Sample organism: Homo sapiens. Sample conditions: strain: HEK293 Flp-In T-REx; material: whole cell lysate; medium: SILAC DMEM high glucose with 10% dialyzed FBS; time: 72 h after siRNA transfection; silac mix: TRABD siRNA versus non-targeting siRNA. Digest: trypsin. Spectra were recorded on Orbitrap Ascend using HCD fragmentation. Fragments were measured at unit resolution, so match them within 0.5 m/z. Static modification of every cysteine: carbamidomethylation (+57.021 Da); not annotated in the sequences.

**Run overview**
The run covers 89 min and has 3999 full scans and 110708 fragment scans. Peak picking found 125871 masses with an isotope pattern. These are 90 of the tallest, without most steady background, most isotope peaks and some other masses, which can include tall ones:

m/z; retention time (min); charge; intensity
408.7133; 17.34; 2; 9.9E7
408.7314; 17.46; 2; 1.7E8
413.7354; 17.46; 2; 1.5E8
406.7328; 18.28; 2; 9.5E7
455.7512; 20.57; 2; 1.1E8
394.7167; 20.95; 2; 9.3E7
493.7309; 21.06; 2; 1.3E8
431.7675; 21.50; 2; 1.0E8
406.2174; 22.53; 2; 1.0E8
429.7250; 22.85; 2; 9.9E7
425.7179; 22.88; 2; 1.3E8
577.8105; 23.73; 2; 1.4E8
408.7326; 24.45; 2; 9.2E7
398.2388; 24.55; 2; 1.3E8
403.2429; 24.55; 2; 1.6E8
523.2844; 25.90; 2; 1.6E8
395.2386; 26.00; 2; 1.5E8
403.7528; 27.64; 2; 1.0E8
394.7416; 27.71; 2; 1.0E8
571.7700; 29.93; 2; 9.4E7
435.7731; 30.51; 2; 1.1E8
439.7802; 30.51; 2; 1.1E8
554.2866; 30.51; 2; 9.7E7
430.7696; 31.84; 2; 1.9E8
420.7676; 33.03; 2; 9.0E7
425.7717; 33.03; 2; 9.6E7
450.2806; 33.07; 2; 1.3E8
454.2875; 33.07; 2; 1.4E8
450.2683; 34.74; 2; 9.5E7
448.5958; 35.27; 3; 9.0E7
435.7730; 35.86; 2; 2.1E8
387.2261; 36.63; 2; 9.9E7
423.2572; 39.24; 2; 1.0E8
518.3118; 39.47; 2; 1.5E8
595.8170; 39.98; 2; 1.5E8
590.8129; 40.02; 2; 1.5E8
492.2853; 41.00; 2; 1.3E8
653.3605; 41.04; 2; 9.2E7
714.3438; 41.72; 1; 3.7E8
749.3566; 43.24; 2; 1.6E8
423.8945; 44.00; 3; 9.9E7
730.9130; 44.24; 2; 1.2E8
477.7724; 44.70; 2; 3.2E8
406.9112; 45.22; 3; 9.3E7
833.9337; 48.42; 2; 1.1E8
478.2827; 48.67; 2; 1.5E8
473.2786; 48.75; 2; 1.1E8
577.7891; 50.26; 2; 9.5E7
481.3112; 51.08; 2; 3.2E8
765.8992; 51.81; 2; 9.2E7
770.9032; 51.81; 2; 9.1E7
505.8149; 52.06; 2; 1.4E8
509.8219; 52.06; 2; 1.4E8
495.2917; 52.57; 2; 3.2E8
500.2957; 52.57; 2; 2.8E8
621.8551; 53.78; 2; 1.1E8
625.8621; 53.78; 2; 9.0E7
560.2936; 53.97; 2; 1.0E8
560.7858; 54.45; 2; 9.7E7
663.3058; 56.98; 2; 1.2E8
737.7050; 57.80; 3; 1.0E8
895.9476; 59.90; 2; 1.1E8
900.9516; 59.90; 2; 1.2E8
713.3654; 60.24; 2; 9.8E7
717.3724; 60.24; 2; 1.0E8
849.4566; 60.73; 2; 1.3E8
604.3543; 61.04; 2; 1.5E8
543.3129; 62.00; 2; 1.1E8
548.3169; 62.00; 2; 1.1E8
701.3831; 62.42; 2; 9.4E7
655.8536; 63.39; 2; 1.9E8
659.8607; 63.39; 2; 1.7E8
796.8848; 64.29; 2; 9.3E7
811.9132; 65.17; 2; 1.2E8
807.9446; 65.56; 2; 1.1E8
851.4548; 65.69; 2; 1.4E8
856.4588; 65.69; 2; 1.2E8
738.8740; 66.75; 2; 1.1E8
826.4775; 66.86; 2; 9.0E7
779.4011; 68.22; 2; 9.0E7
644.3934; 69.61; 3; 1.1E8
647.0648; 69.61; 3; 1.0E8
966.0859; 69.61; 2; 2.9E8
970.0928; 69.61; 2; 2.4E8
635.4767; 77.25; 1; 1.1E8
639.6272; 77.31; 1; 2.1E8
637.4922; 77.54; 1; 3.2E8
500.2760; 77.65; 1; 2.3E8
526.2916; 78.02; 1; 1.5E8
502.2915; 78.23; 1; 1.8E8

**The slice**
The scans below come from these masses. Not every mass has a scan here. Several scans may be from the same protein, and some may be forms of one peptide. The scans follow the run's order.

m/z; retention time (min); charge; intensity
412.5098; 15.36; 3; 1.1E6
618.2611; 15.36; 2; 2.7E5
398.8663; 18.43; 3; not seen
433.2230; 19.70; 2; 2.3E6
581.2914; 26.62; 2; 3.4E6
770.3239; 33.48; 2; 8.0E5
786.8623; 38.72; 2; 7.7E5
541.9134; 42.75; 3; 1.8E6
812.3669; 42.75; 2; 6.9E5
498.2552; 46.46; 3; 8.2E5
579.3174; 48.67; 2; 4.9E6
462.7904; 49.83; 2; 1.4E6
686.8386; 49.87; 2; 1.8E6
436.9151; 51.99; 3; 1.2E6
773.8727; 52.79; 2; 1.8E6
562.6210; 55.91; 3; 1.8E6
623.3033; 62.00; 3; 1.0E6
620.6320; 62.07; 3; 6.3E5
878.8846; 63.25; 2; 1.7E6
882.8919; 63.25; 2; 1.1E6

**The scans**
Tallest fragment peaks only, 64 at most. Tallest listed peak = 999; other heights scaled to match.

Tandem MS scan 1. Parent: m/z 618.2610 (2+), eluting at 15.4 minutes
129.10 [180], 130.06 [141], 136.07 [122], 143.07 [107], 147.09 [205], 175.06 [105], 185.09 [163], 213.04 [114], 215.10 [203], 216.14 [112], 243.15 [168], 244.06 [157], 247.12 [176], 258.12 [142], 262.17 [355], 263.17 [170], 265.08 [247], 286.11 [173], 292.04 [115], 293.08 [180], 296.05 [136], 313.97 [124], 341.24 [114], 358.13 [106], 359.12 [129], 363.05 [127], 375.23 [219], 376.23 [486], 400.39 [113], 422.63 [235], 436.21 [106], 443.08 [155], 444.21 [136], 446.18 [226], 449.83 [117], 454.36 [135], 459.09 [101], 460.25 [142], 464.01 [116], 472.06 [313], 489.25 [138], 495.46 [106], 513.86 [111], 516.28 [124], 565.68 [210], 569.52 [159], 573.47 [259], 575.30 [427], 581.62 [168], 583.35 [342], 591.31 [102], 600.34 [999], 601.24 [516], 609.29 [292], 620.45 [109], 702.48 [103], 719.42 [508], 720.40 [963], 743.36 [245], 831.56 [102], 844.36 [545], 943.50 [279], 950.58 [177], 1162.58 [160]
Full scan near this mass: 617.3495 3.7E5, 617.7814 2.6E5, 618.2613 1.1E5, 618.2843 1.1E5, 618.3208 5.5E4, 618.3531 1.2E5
Explained peaks: y1 +R[Label:13C(6)15N(4)] (185.09) | y3 +TC (446.18) | y4 +H (583.35) | y5 +C (743.36) | y6 +T (844.36) | y7 +V (943.50) | y7(2+) (472.06) | b2 +EY (293.08) | a2 (265.08) | prec-18(2+) (609.29) | imm(Y) (136.07)
Possible sequences:
1) EYVTCHTCR[Label:13C(6)15N(4)]: 99%
Protein: Eukaryotic translation initiation factor 2 subunit 2 (EIF2S2, P20042)

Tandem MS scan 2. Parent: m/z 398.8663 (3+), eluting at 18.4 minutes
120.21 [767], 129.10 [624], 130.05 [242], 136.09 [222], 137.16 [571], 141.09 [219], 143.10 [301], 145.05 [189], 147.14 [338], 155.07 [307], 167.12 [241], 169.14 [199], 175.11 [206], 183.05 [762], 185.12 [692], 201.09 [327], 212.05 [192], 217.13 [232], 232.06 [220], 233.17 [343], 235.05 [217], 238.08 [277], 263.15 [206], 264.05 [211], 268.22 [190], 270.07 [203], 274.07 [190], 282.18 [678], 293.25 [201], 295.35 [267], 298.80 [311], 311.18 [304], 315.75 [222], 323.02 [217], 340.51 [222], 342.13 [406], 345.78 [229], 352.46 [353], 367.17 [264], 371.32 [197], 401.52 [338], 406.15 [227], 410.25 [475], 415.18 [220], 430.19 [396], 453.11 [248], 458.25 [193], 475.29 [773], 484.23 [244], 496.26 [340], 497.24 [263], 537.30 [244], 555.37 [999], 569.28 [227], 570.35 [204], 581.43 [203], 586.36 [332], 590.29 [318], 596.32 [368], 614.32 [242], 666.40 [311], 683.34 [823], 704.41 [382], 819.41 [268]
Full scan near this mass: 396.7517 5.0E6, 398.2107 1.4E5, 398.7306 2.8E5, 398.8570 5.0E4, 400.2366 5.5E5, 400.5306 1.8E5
Explained peaks: y1 +R[Label:13C(6)15N(4)] (185.12) | y2 +P (282.18) | y4 +GK[Label:13C(6)15N(2)] (475.29) | y5 +D (590.29) | y6 +N (704.41) | y7 +D (819.41) | y7(2+) (410.25) | y7(3+) (274.07) | y8(2+) +F (484.23) | y1-18 (167.12) | y4-17 (458.25) | a2 (201.09) | imm(F) (120.21)
Possible sequences:
1) EVFDNDGK[Label:13C(6)15N(2)]PR[Label:13C(6)15N(4)]: 99%
Protein: Protein phosphatase 3 catalytic subunit alpha (PPP3CA, Q08209)

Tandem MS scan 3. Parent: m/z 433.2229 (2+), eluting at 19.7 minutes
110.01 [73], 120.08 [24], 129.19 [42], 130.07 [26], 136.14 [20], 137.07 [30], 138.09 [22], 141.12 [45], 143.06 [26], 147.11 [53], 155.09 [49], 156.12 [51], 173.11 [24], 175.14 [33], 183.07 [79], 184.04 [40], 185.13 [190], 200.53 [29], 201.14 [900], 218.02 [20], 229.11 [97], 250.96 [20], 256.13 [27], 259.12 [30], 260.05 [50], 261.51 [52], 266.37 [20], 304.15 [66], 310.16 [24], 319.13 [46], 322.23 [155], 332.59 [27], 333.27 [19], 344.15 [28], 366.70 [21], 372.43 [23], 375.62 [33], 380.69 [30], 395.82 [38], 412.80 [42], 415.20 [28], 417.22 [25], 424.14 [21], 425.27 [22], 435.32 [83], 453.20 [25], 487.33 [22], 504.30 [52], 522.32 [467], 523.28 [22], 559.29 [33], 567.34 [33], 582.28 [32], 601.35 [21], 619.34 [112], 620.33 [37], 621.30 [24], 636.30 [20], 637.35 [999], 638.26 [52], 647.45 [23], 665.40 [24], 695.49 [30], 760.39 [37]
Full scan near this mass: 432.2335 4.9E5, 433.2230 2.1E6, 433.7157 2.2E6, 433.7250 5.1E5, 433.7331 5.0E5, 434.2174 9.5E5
Explained peaks: y1 +R[Label:13C(6)15N(4)] (185.13) | y2 +H (322.23) | y3 +L (435.32) | y4 +S (522.32) | y5 +D (637.35) | b2 +DL (229.11) | b3 +D (344.15) | y2-18 (304.15) | y4-18 (504.30) | y5-18 (619.34) | a2 (201.14) | imm(H) (110.01) | y4 13C (523.28) | y5 13C (638.26)
Possible sequences:
1) DLDSLHR[Label:13C(6)15N(4)]: 99%
Protein: Thioredoxin domain-containing protein 5 (TXNDC5, Q8NBS9)

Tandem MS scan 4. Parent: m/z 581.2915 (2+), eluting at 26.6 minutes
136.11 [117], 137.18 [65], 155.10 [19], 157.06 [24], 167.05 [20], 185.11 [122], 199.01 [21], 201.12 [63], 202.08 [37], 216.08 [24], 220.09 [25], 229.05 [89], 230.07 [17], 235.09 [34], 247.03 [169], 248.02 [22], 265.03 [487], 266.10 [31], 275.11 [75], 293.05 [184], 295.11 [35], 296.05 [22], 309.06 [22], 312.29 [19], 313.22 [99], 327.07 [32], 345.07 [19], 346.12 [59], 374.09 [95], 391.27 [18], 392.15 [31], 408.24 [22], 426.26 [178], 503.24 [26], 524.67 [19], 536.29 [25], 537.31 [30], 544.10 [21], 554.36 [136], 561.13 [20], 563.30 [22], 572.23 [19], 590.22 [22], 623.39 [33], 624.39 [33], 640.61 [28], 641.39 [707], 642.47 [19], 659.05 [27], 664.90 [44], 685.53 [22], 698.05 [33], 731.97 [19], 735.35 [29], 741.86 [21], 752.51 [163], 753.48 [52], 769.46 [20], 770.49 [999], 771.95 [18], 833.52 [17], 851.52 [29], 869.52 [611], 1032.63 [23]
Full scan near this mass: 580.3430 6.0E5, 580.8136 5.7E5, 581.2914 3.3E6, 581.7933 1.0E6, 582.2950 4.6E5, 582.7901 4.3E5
Explained peaks: y1 +R[Label:13C(6)15N(4)] (185.11) | y2 +Q (313.22) | y3 +L (426.26) | y4 +Q (554.36) | y5 +S (641.39) | y6 +E (770.49) | y7 +V (869.52) | y8 +Y (1032.63) | b2 +EY (293.05) | b3 +V (392.15) | y1-18 (167.05) | y2-18 (295.11) | y3-18 (408.24) | y4-17 (537.31) | y5-18 (623.39) | y6-18 (752.51) | y7-18 (851.52) | b2-18 (275.11) | b3-18 (374.09) | b4-18 (503.24) | b5-18 (590.22) | a2 (265.03) | imm(Y) (136.11) | y5 13C (642.47)
Possible sequences:
1) EYVESQLQR[Label:13C(6)15N(4)]: 99%
Protein: Thioredoxin domain-containing protein 5 (TXNDC5, Q8NBS9)

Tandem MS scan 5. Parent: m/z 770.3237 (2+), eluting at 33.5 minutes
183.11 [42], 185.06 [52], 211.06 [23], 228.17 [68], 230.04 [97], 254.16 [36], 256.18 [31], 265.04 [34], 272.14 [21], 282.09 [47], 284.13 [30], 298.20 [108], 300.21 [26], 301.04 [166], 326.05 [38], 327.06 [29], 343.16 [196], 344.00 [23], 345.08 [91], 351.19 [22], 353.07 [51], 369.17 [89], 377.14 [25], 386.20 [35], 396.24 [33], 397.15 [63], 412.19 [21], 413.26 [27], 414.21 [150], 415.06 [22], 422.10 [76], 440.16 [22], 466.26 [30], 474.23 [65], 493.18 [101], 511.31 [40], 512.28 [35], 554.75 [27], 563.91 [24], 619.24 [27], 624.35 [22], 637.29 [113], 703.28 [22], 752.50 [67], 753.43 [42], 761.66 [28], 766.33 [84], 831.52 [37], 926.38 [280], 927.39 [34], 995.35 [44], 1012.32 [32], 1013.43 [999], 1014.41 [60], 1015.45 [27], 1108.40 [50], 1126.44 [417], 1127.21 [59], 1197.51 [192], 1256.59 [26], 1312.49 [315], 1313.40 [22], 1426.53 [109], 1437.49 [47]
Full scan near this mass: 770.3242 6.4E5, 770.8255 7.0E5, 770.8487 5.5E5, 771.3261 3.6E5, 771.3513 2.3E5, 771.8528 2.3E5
Explained peaks: y1 +R[Label:13C(6)15N(4)] (185.06) | y2 +C (345.08) | y3 +E (474.23) | y4 +Y (637.29) | y5 +E (766.33) | y6 +C (926.38) | y7 +S (1013.43) | y8 +L (1126.44) | y8(2+) (563.91) | y9 +A (1197.51) | y10 +D (1312.49) | y11 +N (1426.53) | b2 +IN (228.17) | b3 +D (343.16) | b4 +A (414.21) | y4-18 (619.24) | y7-18 (995.35) | y8-18 (1108.40) | b2-17 (211.06) | b3-17 (326.05) | b4-18 (396.24) | b4-17 (397.15) | a4 (386.20) | b4 13C (415.06) | y6 13C (927.39) | y7 13C (1014.41) | y10 13C (1313.40)
Possible sequences:
1) INDALSCEYECR[Label:13C(6)15N(4)]: 99%
Protein: Protein FAM98B (FAM98B, Q52LJ0)

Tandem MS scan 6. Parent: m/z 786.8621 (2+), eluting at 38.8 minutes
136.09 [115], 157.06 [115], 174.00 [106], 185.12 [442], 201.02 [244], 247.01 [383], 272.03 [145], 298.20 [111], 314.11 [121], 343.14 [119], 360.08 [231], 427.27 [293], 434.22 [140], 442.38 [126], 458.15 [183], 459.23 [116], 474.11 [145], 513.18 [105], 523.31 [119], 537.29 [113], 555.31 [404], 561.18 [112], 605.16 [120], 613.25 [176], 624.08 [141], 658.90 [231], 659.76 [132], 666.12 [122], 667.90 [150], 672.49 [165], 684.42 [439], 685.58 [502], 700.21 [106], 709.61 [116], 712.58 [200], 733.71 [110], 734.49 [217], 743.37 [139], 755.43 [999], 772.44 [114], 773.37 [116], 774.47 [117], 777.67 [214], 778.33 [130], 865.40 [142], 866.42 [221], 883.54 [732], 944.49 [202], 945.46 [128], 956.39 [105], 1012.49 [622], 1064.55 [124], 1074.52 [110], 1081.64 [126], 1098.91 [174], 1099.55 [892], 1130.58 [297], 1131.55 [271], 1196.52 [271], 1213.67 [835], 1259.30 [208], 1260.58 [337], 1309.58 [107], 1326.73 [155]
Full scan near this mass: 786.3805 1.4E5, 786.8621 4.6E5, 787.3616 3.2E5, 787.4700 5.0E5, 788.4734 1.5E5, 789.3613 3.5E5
Explained peaks: y1 +R[Label:13C(6)15N(4)] (185.12) | y2 +E (314.11) | y3 +L (427.27) | y4 +Q (555.31) | y5 +E (684.42) | y6 +A (755.43) | y7 +Q (883.54) | y7(2+) (442.38) | y8 +E (1012.49) | y9 +S (1099.55) | y10 +N (1213.67) | y11 +L (1326.73) | b2 +MD (247.01) | b3 +L (360.08) | b4 +N (474.11) | b5 +S (561.18) | y4-18 (537.29) | y7-17 (866.42) | y10-17 (1196.52)
Possible sequences:
1) MDLNSEQAEQLER[Label:13C(6)15N(4)]: 99%
Protein: Protein FAM98B (FAM98B, Q52LJ0)

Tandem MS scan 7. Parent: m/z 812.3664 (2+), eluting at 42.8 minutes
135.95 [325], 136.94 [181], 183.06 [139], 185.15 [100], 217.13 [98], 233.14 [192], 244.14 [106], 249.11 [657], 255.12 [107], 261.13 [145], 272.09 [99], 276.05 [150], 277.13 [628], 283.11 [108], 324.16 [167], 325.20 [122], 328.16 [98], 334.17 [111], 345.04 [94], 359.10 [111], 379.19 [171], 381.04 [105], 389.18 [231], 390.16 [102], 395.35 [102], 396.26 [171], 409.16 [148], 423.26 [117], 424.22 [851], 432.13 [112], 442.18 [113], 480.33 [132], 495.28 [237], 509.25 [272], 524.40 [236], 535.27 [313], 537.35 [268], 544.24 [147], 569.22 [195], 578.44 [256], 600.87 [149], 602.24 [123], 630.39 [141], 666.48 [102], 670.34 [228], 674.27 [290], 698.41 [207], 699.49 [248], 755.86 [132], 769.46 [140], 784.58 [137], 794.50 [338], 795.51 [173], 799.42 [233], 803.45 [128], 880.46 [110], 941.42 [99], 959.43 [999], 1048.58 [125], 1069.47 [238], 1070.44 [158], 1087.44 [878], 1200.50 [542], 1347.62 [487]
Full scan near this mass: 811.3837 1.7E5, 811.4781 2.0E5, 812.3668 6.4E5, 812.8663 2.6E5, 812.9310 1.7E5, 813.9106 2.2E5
Explained peaks: y1 +R[Label:13C(6)15N(4)] (185.15) | y2 +S (272.09) | y3 +H (409.16) | y4 +C (569.22) | y5 +T (670.34) | y6 +E (799.42) | y7 +C (959.43) | y7(2+) (480.33) | y8 +Q (1087.44) | y8(2+) (544.24) | y9 +L (1200.50) | y9(2+) (600.87) | y10 +F (1347.62) | y10(2+) (674.27) | y11(2+) +Y (755.86) | b2 +LY (277.13) | b3 +F (424.22) | b4 +L (537.35) | y2-17 (255.12) | y7-18 (941.42) | y8-18 (1069.47) | y8-18(2+) (535.27) | a2 (249.11) | a3 (396.26) | a4 (509.25) | prec-18(2+) (803.45) | imm(Y) (135.95)
Possible sequences:
1) LYFLQCETCHSR[Label:13C(6)15N(4)]: 99%
Protein: Eukaryotic translation initiation factor 2 subunit 2 (EIF2S2, P20042)

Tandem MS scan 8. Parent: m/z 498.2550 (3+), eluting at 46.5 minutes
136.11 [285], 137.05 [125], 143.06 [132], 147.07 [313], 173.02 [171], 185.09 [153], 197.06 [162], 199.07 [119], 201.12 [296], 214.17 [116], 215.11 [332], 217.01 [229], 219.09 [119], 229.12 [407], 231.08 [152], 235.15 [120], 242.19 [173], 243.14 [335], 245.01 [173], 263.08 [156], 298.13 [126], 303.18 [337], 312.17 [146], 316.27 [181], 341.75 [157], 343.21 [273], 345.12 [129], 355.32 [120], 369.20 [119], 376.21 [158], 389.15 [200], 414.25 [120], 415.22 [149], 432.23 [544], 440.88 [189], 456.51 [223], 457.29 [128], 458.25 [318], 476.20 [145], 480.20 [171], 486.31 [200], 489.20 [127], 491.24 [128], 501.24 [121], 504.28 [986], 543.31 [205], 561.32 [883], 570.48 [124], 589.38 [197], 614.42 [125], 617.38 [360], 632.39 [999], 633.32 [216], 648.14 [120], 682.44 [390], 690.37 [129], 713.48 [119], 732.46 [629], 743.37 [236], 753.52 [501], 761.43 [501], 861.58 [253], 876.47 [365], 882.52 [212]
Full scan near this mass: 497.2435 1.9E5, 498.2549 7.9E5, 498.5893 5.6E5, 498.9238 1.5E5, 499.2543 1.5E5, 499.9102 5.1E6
Explained peaks: y1 +K (147.07) | y3 +GV (303.18) | y4 +E (432.23) | y5 +E (561.32) | y6 +A (632.39) | y7 +E (761.43) | y8 +D (876.47) | b2 +KI (242.19) | b4 +FD (504.28) | b5 +I (617.38) | b6 +D (732.46) | y4-18 (414.25) | y4-17 (415.22) | y5-18 (543.31) | a2 (214.17) | a5 (589.38) | b4-18 or y9-18(2+) (486.31) | y6 13C (633.32)
Possible sequences:
1) KIFDIDEAEEGVK: 99%
Protein: Eukaryotic translation initiation factor 2 subunit 2 (EIF2S2, P20042)

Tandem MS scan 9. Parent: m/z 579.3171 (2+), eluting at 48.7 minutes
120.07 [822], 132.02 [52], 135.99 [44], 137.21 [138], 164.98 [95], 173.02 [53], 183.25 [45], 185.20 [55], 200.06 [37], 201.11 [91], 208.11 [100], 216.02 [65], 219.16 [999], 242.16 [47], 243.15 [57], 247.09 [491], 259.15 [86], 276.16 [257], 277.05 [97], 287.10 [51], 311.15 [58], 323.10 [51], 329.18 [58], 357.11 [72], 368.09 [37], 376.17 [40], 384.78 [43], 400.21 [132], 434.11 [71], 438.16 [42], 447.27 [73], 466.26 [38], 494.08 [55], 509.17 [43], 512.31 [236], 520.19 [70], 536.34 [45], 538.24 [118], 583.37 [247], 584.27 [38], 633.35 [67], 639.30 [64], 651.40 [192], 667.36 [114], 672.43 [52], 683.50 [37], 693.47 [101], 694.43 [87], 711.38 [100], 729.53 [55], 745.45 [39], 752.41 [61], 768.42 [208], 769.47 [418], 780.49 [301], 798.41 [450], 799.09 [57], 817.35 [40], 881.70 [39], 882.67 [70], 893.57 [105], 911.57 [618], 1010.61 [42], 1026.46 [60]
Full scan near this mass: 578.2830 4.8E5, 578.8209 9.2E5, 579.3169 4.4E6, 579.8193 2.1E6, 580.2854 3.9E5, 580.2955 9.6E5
Explained peaks: y1 +L (132.02) | y3 +DE (376.17) | y4 +K[Label:13C(6)15N(2)] (512.31) | y5 +A (583.37) | y6 +Q (711.38) | y7 +S (798.41) | y8 +L (911.57) | y9 +V (1010.61) | b2 +FV (247.09) | b4 +LS (447.27) | b9 (1026.46) | y2-18 (243.15) | y6-18 (693.47) | y8-18 (893.57) | a2 (219.16) | y5 13C (584.27)
Possible sequences:
1) FVLSQAK[Label:13C(6)15N(2)]DEL: 99%
Protein: Thioredoxin domain-containing protein 5 (TXNDC5, Q8NBS9)

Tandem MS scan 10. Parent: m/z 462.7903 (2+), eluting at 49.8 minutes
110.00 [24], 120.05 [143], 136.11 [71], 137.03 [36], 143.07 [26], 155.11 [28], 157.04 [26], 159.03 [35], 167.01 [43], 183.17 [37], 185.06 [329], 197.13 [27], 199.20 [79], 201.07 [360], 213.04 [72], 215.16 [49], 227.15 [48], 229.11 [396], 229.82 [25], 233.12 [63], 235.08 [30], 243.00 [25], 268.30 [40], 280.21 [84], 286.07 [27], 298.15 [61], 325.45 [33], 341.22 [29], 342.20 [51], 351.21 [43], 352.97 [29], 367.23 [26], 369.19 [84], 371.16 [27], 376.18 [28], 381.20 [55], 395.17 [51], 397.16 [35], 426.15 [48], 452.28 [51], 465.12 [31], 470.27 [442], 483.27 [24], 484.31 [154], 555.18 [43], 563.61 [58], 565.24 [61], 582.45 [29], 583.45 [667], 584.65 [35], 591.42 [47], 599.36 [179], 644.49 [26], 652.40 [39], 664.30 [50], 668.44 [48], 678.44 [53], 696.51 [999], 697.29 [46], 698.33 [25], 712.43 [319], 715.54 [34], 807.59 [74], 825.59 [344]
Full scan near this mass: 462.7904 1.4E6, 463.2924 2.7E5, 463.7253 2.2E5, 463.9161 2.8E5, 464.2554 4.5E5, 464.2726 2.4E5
Explained peaks: y1 +R[Label:13C(6)15N(4)] (185.06) | y2 +L (298.15) | y3 +A (369.19) | y4 +T (470.27) | y5 +L (583.45) | y6 +I (696.51) | y7 +E (825.59) | b2 +VE (229.11) | b3 +I (342.20) | y2-18 (280.21) | y3-18 (351.21) | y4-18 (452.28) | y6-18 (678.44) | a2 (201.07) | a6 (599.36) | y5 13C (584.65)
Possible sequences:
1) VEILTALR[Label:13C(6)15N(4)]: 99%
Protein: Protein LZIC (LZIC, Q8WZA0)

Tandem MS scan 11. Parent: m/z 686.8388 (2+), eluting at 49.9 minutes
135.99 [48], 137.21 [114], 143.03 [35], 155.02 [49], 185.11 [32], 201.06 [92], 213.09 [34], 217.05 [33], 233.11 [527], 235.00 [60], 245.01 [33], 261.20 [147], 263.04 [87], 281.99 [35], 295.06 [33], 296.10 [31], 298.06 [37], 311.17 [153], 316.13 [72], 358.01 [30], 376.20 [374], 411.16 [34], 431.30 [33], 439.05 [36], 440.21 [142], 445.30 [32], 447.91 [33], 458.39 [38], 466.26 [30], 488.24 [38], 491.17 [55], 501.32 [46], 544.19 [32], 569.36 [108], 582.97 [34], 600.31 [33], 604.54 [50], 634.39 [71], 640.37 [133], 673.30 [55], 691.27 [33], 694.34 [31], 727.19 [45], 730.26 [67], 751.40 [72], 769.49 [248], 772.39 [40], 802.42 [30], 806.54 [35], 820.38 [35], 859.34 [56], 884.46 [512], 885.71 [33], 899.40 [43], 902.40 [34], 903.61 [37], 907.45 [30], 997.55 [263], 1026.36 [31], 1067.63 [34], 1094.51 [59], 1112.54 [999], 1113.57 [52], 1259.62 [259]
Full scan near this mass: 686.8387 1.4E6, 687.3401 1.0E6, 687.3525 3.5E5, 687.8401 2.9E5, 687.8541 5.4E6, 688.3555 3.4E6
Explained peaks: y1 +K[Label:13C(6)15N(2)] (155.02) | y3 +GV (311.17) | y4 +E (440.21) | y5 +E (569.36) | y6 +A (640.37) | y7 +E (769.49) | y8 +D (884.46) | y9 +I (997.55) | y10 +D (1112.54) | y11 +F (1259.62) | b2 +IF (261.20) | b3 +D (376.20) | y1-18 (137.21) | y7-18 (751.40) | y10-18 (1094.51) | a2 (233.11) | y10 13C (1113.57)
Possible sequences:
1) IFDIDEAEEGVK[Label:13C(6)15N(2)]: 99%
Protein: Eukaryotic translation initiation factor 2 subunit 2 (EIF2S2, P20042)

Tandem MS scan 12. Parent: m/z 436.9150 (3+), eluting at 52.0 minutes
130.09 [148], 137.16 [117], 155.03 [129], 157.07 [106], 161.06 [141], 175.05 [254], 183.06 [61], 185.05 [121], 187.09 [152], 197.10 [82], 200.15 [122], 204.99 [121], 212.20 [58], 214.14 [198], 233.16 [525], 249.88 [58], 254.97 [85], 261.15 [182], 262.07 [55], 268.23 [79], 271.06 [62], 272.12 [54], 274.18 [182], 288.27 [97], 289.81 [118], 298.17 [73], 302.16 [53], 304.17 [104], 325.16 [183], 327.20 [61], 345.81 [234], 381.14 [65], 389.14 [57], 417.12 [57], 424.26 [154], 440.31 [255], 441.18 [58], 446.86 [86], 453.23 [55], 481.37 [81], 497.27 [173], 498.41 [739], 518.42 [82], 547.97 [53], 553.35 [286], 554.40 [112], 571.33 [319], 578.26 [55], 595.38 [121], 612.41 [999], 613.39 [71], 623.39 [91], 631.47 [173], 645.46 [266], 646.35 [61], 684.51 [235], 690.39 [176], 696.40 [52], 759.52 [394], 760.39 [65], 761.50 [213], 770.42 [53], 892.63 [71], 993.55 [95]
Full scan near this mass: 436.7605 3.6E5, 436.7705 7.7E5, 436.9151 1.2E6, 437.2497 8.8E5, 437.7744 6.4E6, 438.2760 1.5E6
Explained peaks: y1 +R[Label:13C(6)15N(4)] (185.05) | y3 +AA (327.20) | y4 +L (440.31) | y5 +L (553.35) | y6 +H (690.39) | y6(2+) (345.81) | y7 +A (761.50) | y7(2+) (381.14) | y8 +M (892.63) | y8(2+) (446.86) | y9 +T (993.55) | y9(2+) (497.27) | b4 (417.12) | b10-18(2+) (518.42) | a2 (175.05) | a3 (288.27) | y4 13C (441.18) | y5 13C (554.40)
Possible sequences:
1) TTITMAHLLAAR[Label:13C(6)15N(4)]: 99%
Protein: Protein FAM98B (FAM98B, Q52LJ0)

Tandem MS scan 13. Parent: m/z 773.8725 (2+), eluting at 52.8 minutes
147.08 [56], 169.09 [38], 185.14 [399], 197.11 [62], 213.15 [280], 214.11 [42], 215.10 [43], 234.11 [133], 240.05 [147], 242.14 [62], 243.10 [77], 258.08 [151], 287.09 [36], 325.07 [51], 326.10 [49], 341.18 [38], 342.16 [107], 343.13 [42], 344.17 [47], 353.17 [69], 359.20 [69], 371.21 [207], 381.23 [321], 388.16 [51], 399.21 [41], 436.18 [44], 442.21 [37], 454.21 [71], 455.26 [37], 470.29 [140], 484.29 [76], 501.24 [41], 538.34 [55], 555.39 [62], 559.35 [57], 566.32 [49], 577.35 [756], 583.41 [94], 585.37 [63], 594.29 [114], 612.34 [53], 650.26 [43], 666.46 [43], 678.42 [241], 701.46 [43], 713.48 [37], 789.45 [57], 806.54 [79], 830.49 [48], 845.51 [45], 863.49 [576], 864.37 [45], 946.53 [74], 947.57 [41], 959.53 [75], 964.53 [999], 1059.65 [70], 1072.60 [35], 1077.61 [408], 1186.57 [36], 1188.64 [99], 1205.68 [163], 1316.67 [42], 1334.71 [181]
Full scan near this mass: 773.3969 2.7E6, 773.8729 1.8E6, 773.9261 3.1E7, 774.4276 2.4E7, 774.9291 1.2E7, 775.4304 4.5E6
Explained peaks: y1 +R[Label:13C(6)15N(4)] (185.14) | y2 +G (242.14) | y5 +TSA (501.24) | y7 +SI (701.46) | y8 +E (830.49) | y9 +E (959.53) | y10 +L (1072.60) | y11 +N (1186.57) | y11(2+) (594.29) | y5-17 (484.29) | y7-18(2+) (342.16) | a13 (1334.71)
Possible sequences:
1) SLCNLEESITSAGR[Label:13C(6)15N(4)]: 75%
Protein: Protein FAM98B (FAM98B, Q52LJ0), if the peptide is right

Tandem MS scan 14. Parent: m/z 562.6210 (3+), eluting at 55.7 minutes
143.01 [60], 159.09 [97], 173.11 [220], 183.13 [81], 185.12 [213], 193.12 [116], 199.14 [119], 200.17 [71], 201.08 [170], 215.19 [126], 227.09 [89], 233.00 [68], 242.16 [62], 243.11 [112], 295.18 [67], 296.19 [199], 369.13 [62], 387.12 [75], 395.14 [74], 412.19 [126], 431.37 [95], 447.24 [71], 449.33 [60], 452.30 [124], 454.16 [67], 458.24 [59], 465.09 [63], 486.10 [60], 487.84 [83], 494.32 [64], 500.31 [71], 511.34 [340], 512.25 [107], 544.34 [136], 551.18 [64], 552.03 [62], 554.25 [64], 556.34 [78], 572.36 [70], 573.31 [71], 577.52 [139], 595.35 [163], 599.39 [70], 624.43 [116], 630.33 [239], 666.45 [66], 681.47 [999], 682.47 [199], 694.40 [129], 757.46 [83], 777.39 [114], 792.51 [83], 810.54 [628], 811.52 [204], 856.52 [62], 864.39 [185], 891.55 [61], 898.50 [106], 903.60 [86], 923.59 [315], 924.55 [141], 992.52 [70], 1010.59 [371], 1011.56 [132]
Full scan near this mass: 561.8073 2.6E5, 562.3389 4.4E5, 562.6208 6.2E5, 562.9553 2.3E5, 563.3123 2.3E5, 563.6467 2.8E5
Explained peaks: y1 +R[Label:13C(6)15N(4)] (185.12) | y3 +SD (387.12) | y4 +W (573.31) | y5 +G (630.33) | y6 +F (777.39) | y7 +S (864.39) | y8 +Q (992.52) | b3 +R[Label:13C(6)15N(4)]LD (395.14) | b4 +V (494.32) | b5 +T (595.35) | b6 +V (694.40) | b7(2+) +Q (412.19) | y3-18 (369.13) | y8-18(2+) (487.84) | b8-18 (891.55) | a6 (666.45) | imm(W) (159.09)
Possible sequences:
1) R[Label:13C(6)15N(4)]LDVTVQSFGWSDR[Label:13C(6)15N(4)]: 99%
Protein: Protein FAM98B (FAM98B, Q52LJ0) (or a close relative)

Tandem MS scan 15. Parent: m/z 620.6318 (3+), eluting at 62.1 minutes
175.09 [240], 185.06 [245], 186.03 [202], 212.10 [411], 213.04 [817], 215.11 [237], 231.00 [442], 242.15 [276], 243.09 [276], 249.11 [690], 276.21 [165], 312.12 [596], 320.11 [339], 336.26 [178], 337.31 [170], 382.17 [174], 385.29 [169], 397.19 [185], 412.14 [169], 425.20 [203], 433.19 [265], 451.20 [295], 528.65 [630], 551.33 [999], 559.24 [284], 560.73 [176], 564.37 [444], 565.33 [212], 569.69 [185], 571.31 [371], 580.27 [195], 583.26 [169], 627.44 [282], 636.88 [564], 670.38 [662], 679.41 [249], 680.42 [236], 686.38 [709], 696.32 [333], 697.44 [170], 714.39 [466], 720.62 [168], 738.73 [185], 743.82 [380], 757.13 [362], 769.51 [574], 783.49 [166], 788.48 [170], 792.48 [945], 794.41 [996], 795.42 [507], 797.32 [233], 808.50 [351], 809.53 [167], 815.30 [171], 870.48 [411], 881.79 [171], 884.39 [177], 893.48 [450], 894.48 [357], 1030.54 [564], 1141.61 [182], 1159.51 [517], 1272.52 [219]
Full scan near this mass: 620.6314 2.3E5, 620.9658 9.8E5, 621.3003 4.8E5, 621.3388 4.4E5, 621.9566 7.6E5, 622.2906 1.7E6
Explained peaks: y2 +EK (276.21) | y5 +HAV (583.26) | y6 +S (670.38) | y7 +V (769.51) | y7(2+) (385.29) | y8 +T (870.48) | y9 +C (1030.54) | y10 +E (1159.51) | y10(2+) (580.27) | y11 +L (1272.52) | y11(2+) (636.88) | y11(3+) (425.20) | y12(2+) +V (686.38) | y14(2+) +PD (792.48) | y14(3+) (528.65) | y14-18(2+) (783.49) | a2 (249.11) | y13(2+) or b13(2+) (743.82)
Possible sequences:
1) EFPDVLECTVSHAVEK: 99%
Protein: Glutamate--cysteine ligase regulatory subunit (GCLM, P48507)

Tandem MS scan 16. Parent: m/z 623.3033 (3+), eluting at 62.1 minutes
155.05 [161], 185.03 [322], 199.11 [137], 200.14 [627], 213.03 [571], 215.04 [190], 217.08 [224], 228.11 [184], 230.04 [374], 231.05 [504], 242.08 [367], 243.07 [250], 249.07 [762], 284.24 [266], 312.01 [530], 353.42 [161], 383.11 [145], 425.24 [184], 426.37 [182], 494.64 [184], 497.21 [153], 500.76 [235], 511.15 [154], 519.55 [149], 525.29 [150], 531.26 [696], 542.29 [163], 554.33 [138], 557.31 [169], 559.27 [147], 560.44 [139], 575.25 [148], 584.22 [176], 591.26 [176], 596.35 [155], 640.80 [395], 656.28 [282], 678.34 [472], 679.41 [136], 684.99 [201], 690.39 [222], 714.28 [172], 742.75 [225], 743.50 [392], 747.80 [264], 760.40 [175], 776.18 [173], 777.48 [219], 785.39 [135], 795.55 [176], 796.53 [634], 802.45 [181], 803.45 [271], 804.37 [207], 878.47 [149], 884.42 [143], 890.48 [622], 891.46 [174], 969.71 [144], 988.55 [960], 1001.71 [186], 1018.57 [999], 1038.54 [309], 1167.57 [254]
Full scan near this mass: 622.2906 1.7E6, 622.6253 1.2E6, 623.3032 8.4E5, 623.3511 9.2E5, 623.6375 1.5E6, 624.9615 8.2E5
Compared with scan 15, this peptide measures about 8.01 Da heavier. Shifted by that mass: that scan's y2 to 284.24, y5 to 591.26, y6 to 678.34, y7 to 777.48, y8 to 878.47.
Explained peaks: y1 +K[Label:13C(6)15N(2)] (155.05) | y2 +E (284.24) | y3 +V (383.11) | y5 +HA (591.26) | y6 +S (678.34) | y7 +V (777.48) | y8 +T (878.47) | y9 +C (1038.54) | y10 +E (1167.57) | y10(2+) (584.22) | y11(2+) +L (640.80) | y12(2+) +V (690.39) | y13(2+) +D (747.80) | y14(2+) +P (796.53) | y14(3+) (531.26) | b13(2+) (743.50) | y7-17 (760.40) | a2 (249.07) | a7 (802.45) | y6 13C (679.41)
Possible sequences:
1) EFPDVLECTVSHAVEK[Label:13C(6)15N(2)]: 99%
Protein: Glutamate--cysteine ligase regulatory subunit (GCLM, P48507)

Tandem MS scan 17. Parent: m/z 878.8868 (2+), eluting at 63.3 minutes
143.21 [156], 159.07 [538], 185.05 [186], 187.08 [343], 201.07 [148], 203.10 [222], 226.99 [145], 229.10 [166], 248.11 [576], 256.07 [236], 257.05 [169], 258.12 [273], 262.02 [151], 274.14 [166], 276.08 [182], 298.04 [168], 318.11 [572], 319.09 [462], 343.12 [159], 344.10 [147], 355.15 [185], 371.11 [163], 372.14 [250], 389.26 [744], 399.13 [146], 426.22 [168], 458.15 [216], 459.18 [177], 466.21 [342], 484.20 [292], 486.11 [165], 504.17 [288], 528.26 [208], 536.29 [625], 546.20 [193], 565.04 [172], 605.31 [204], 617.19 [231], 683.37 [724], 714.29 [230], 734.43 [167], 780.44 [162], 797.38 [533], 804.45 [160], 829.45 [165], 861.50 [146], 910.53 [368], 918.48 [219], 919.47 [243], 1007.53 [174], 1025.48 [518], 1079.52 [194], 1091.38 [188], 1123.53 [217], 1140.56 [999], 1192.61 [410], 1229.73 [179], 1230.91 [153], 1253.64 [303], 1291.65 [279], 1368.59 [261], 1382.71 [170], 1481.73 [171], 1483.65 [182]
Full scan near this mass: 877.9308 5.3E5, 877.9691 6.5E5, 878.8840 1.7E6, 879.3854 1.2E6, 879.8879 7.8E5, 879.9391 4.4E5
Explained peaks: y3 +NQK (389.26) | y4 +F (536.29) | y5 +F (683.37) | y6 +N (797.38) | y7 +L (910.53) | y8 +D (1025.48) | y9 +D (1140.56) | y10 +L (1253.64) | y12 +DD (1483.65) | b2 +DA (187.08) | b3 +S (274.14) | b5 +DD (504.17) | b6 +L (617.19) | y2-17 (258.12) | y6-17 (780.44) | y8-18 (1007.53) | y9-17 (1123.53) | b3-18 (256.07) | b4-18 (371.11) | b5-18 (486.11) | b7-18 (714.29) | a2 (159.07) | y3-17 or b4-17 (372.14) | b12 or y11 (1368.59)
Possible sequences:
1) DASDDLDDLNFFNQK: 99%
Protein: Eukaryotic translation initiation factor 2 subunit 2 (EIF2S2, P20042)

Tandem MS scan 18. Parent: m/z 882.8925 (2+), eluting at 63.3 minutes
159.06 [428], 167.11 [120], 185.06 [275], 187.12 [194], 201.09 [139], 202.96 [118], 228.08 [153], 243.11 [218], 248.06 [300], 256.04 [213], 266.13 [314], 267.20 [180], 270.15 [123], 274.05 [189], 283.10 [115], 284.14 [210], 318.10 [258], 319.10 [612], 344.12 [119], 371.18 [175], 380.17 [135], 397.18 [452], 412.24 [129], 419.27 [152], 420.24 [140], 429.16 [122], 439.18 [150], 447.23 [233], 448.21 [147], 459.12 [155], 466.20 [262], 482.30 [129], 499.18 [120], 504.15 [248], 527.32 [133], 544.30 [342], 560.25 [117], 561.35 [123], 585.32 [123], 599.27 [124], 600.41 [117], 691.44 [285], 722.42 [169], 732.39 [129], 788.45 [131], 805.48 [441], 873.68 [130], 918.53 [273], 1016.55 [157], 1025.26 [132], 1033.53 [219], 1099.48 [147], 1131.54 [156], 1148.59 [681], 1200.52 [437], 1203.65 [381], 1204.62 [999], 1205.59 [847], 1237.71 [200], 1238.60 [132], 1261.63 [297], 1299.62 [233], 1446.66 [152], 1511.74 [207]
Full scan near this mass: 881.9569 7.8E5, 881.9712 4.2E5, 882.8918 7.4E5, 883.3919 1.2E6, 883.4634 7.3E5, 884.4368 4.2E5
Compared with scan 17, the neutral mass is about 8.01 Da heavier. Shared peaks include that scan's b2, b3 and b5. Moved by the same mass: scan 17's y3 to 397.18, y4 to 544.30, y5 to 691.44, y6 to 805.48, y7 to 918.53.
Explained peaks: y2 +QK[Label:13C(6)15N(2)] (283.10) | y3 +N (397.18) | y4 +F (544.30) | y5 +F (691.44) | y6 +N (805.48) | y7 +L (918.53) | y8 +D (1033.53) | y9 +D (1148.59) | y10 +L (1261.63) | b2 +DA (187.12) | b3 +S (274.05) | b5 +DD (504.15) | b7 +LD (732.39) | y2-17 (266.13) | y3-17 (380.17) | y4-17 (527.32) | y6-17 (788.45) | y8-17 (1016.55) | y9-17 (1131.54) | b3-18 (256.04) | b4-18 (371.18) | b6-18 (599.27) | a2 (159.06)
Possible sequences:
1) DASDDLDDLNFFNQK[Label:13C(6)15N(2)]: 99%
Protein: Eukaryotic translation initiation factor 2 subunit 2 (EIF2S2, P20042)

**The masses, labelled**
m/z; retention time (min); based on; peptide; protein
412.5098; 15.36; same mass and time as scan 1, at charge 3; EYVTCHTCR[Label:13C(6)15N(4)]; EIF2S2
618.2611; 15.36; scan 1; EYVTCHTCR[Label:13C(6)15N(4)]; EIF2S2
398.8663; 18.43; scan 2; EVFDNDGK[Label:13C(6)15N(2)]PR[Label:13C(6)15N(4)]; PPP3CA
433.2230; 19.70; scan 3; DLDSLHR[Label:13C(6)15N(4)]; TXNDC5
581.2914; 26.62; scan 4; EYVESQLQR[Label:13C(6)15N(4)]; TXNDC5
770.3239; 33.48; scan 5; INDALSCEYECR[Label:13C(6)15N(4)]; FAM98B
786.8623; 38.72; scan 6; MDLNSEQAEQLER[Label:13C(6)15N(4)]; FAM98B
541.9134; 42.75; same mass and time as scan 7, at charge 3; LYFLQCETCHSR[Label:13C(6)15N(4)]; EIF2S2
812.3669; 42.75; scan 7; LYFLQCETCHSR[Label:13C(6)15N(4)]; EIF2S2
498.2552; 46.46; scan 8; KIFDIDEAEEGVK; EIF2S2
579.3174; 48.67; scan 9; FVLSQAK[Label:13C(6)15N(2)]DEL; TXNDC5
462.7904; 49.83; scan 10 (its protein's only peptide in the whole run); VEILTALR[Label:13C(6)15N(4)]; LZIC (rests on one peptide)
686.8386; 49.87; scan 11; IFDIDEAEEGVK[Label:13C(6)15N(2)]; EIF2S2
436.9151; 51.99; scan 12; TTITMAHLLAAR[Label:13C(6)15N(4)]; FAM98B
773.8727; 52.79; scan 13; SLCNLEESITSAGR[Label:13C(6)15N(4)] (uncertain); FAM98B, if the peptide is right
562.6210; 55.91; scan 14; R[Label:13C(6)15N(4)]LDVTVQSFGWSDR[Label:13C(6)15N(4)]; FAM98B (or a close relative)
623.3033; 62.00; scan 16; EFPDVLECTVSHAVEK[Label:13C(6)15N(2)]; GCLM
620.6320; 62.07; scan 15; EFPDVLECTVSHAVEK; GCLM
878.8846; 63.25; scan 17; DASDDLDDLNFFNQK; EIF2S2
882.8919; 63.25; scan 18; DASDDLDDLNFFNQK[Label:13C(6)15N(2)]; EIF2S2

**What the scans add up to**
- Scans 1, 7, 8, 11, 17 and 18: 5 peptides of Eukaryotic translation initiation factor 2 subunit 2 (EIF2S2, P20042). These scans cover residues 65-79, 87-99, 277-285 and 297-308 of its 333 residues.
- Scans 3, 4 and 9: 3 peptides of Thioredoxin domain-containing protein 5 (TXNDC5, Q8NBS9). These scans cover residues 288-296 and 416-432 of its 432 residues.
- Scans 5, 6, 12 and 14: 4 peptides of Protein FAM98B (FAM98B, Q52LJ0). These scans cover residues 197-221, 228-241 and 264-275 of its 433 residues. 1 of the peptides could also come from a close relative. Scan 13 may belong here too.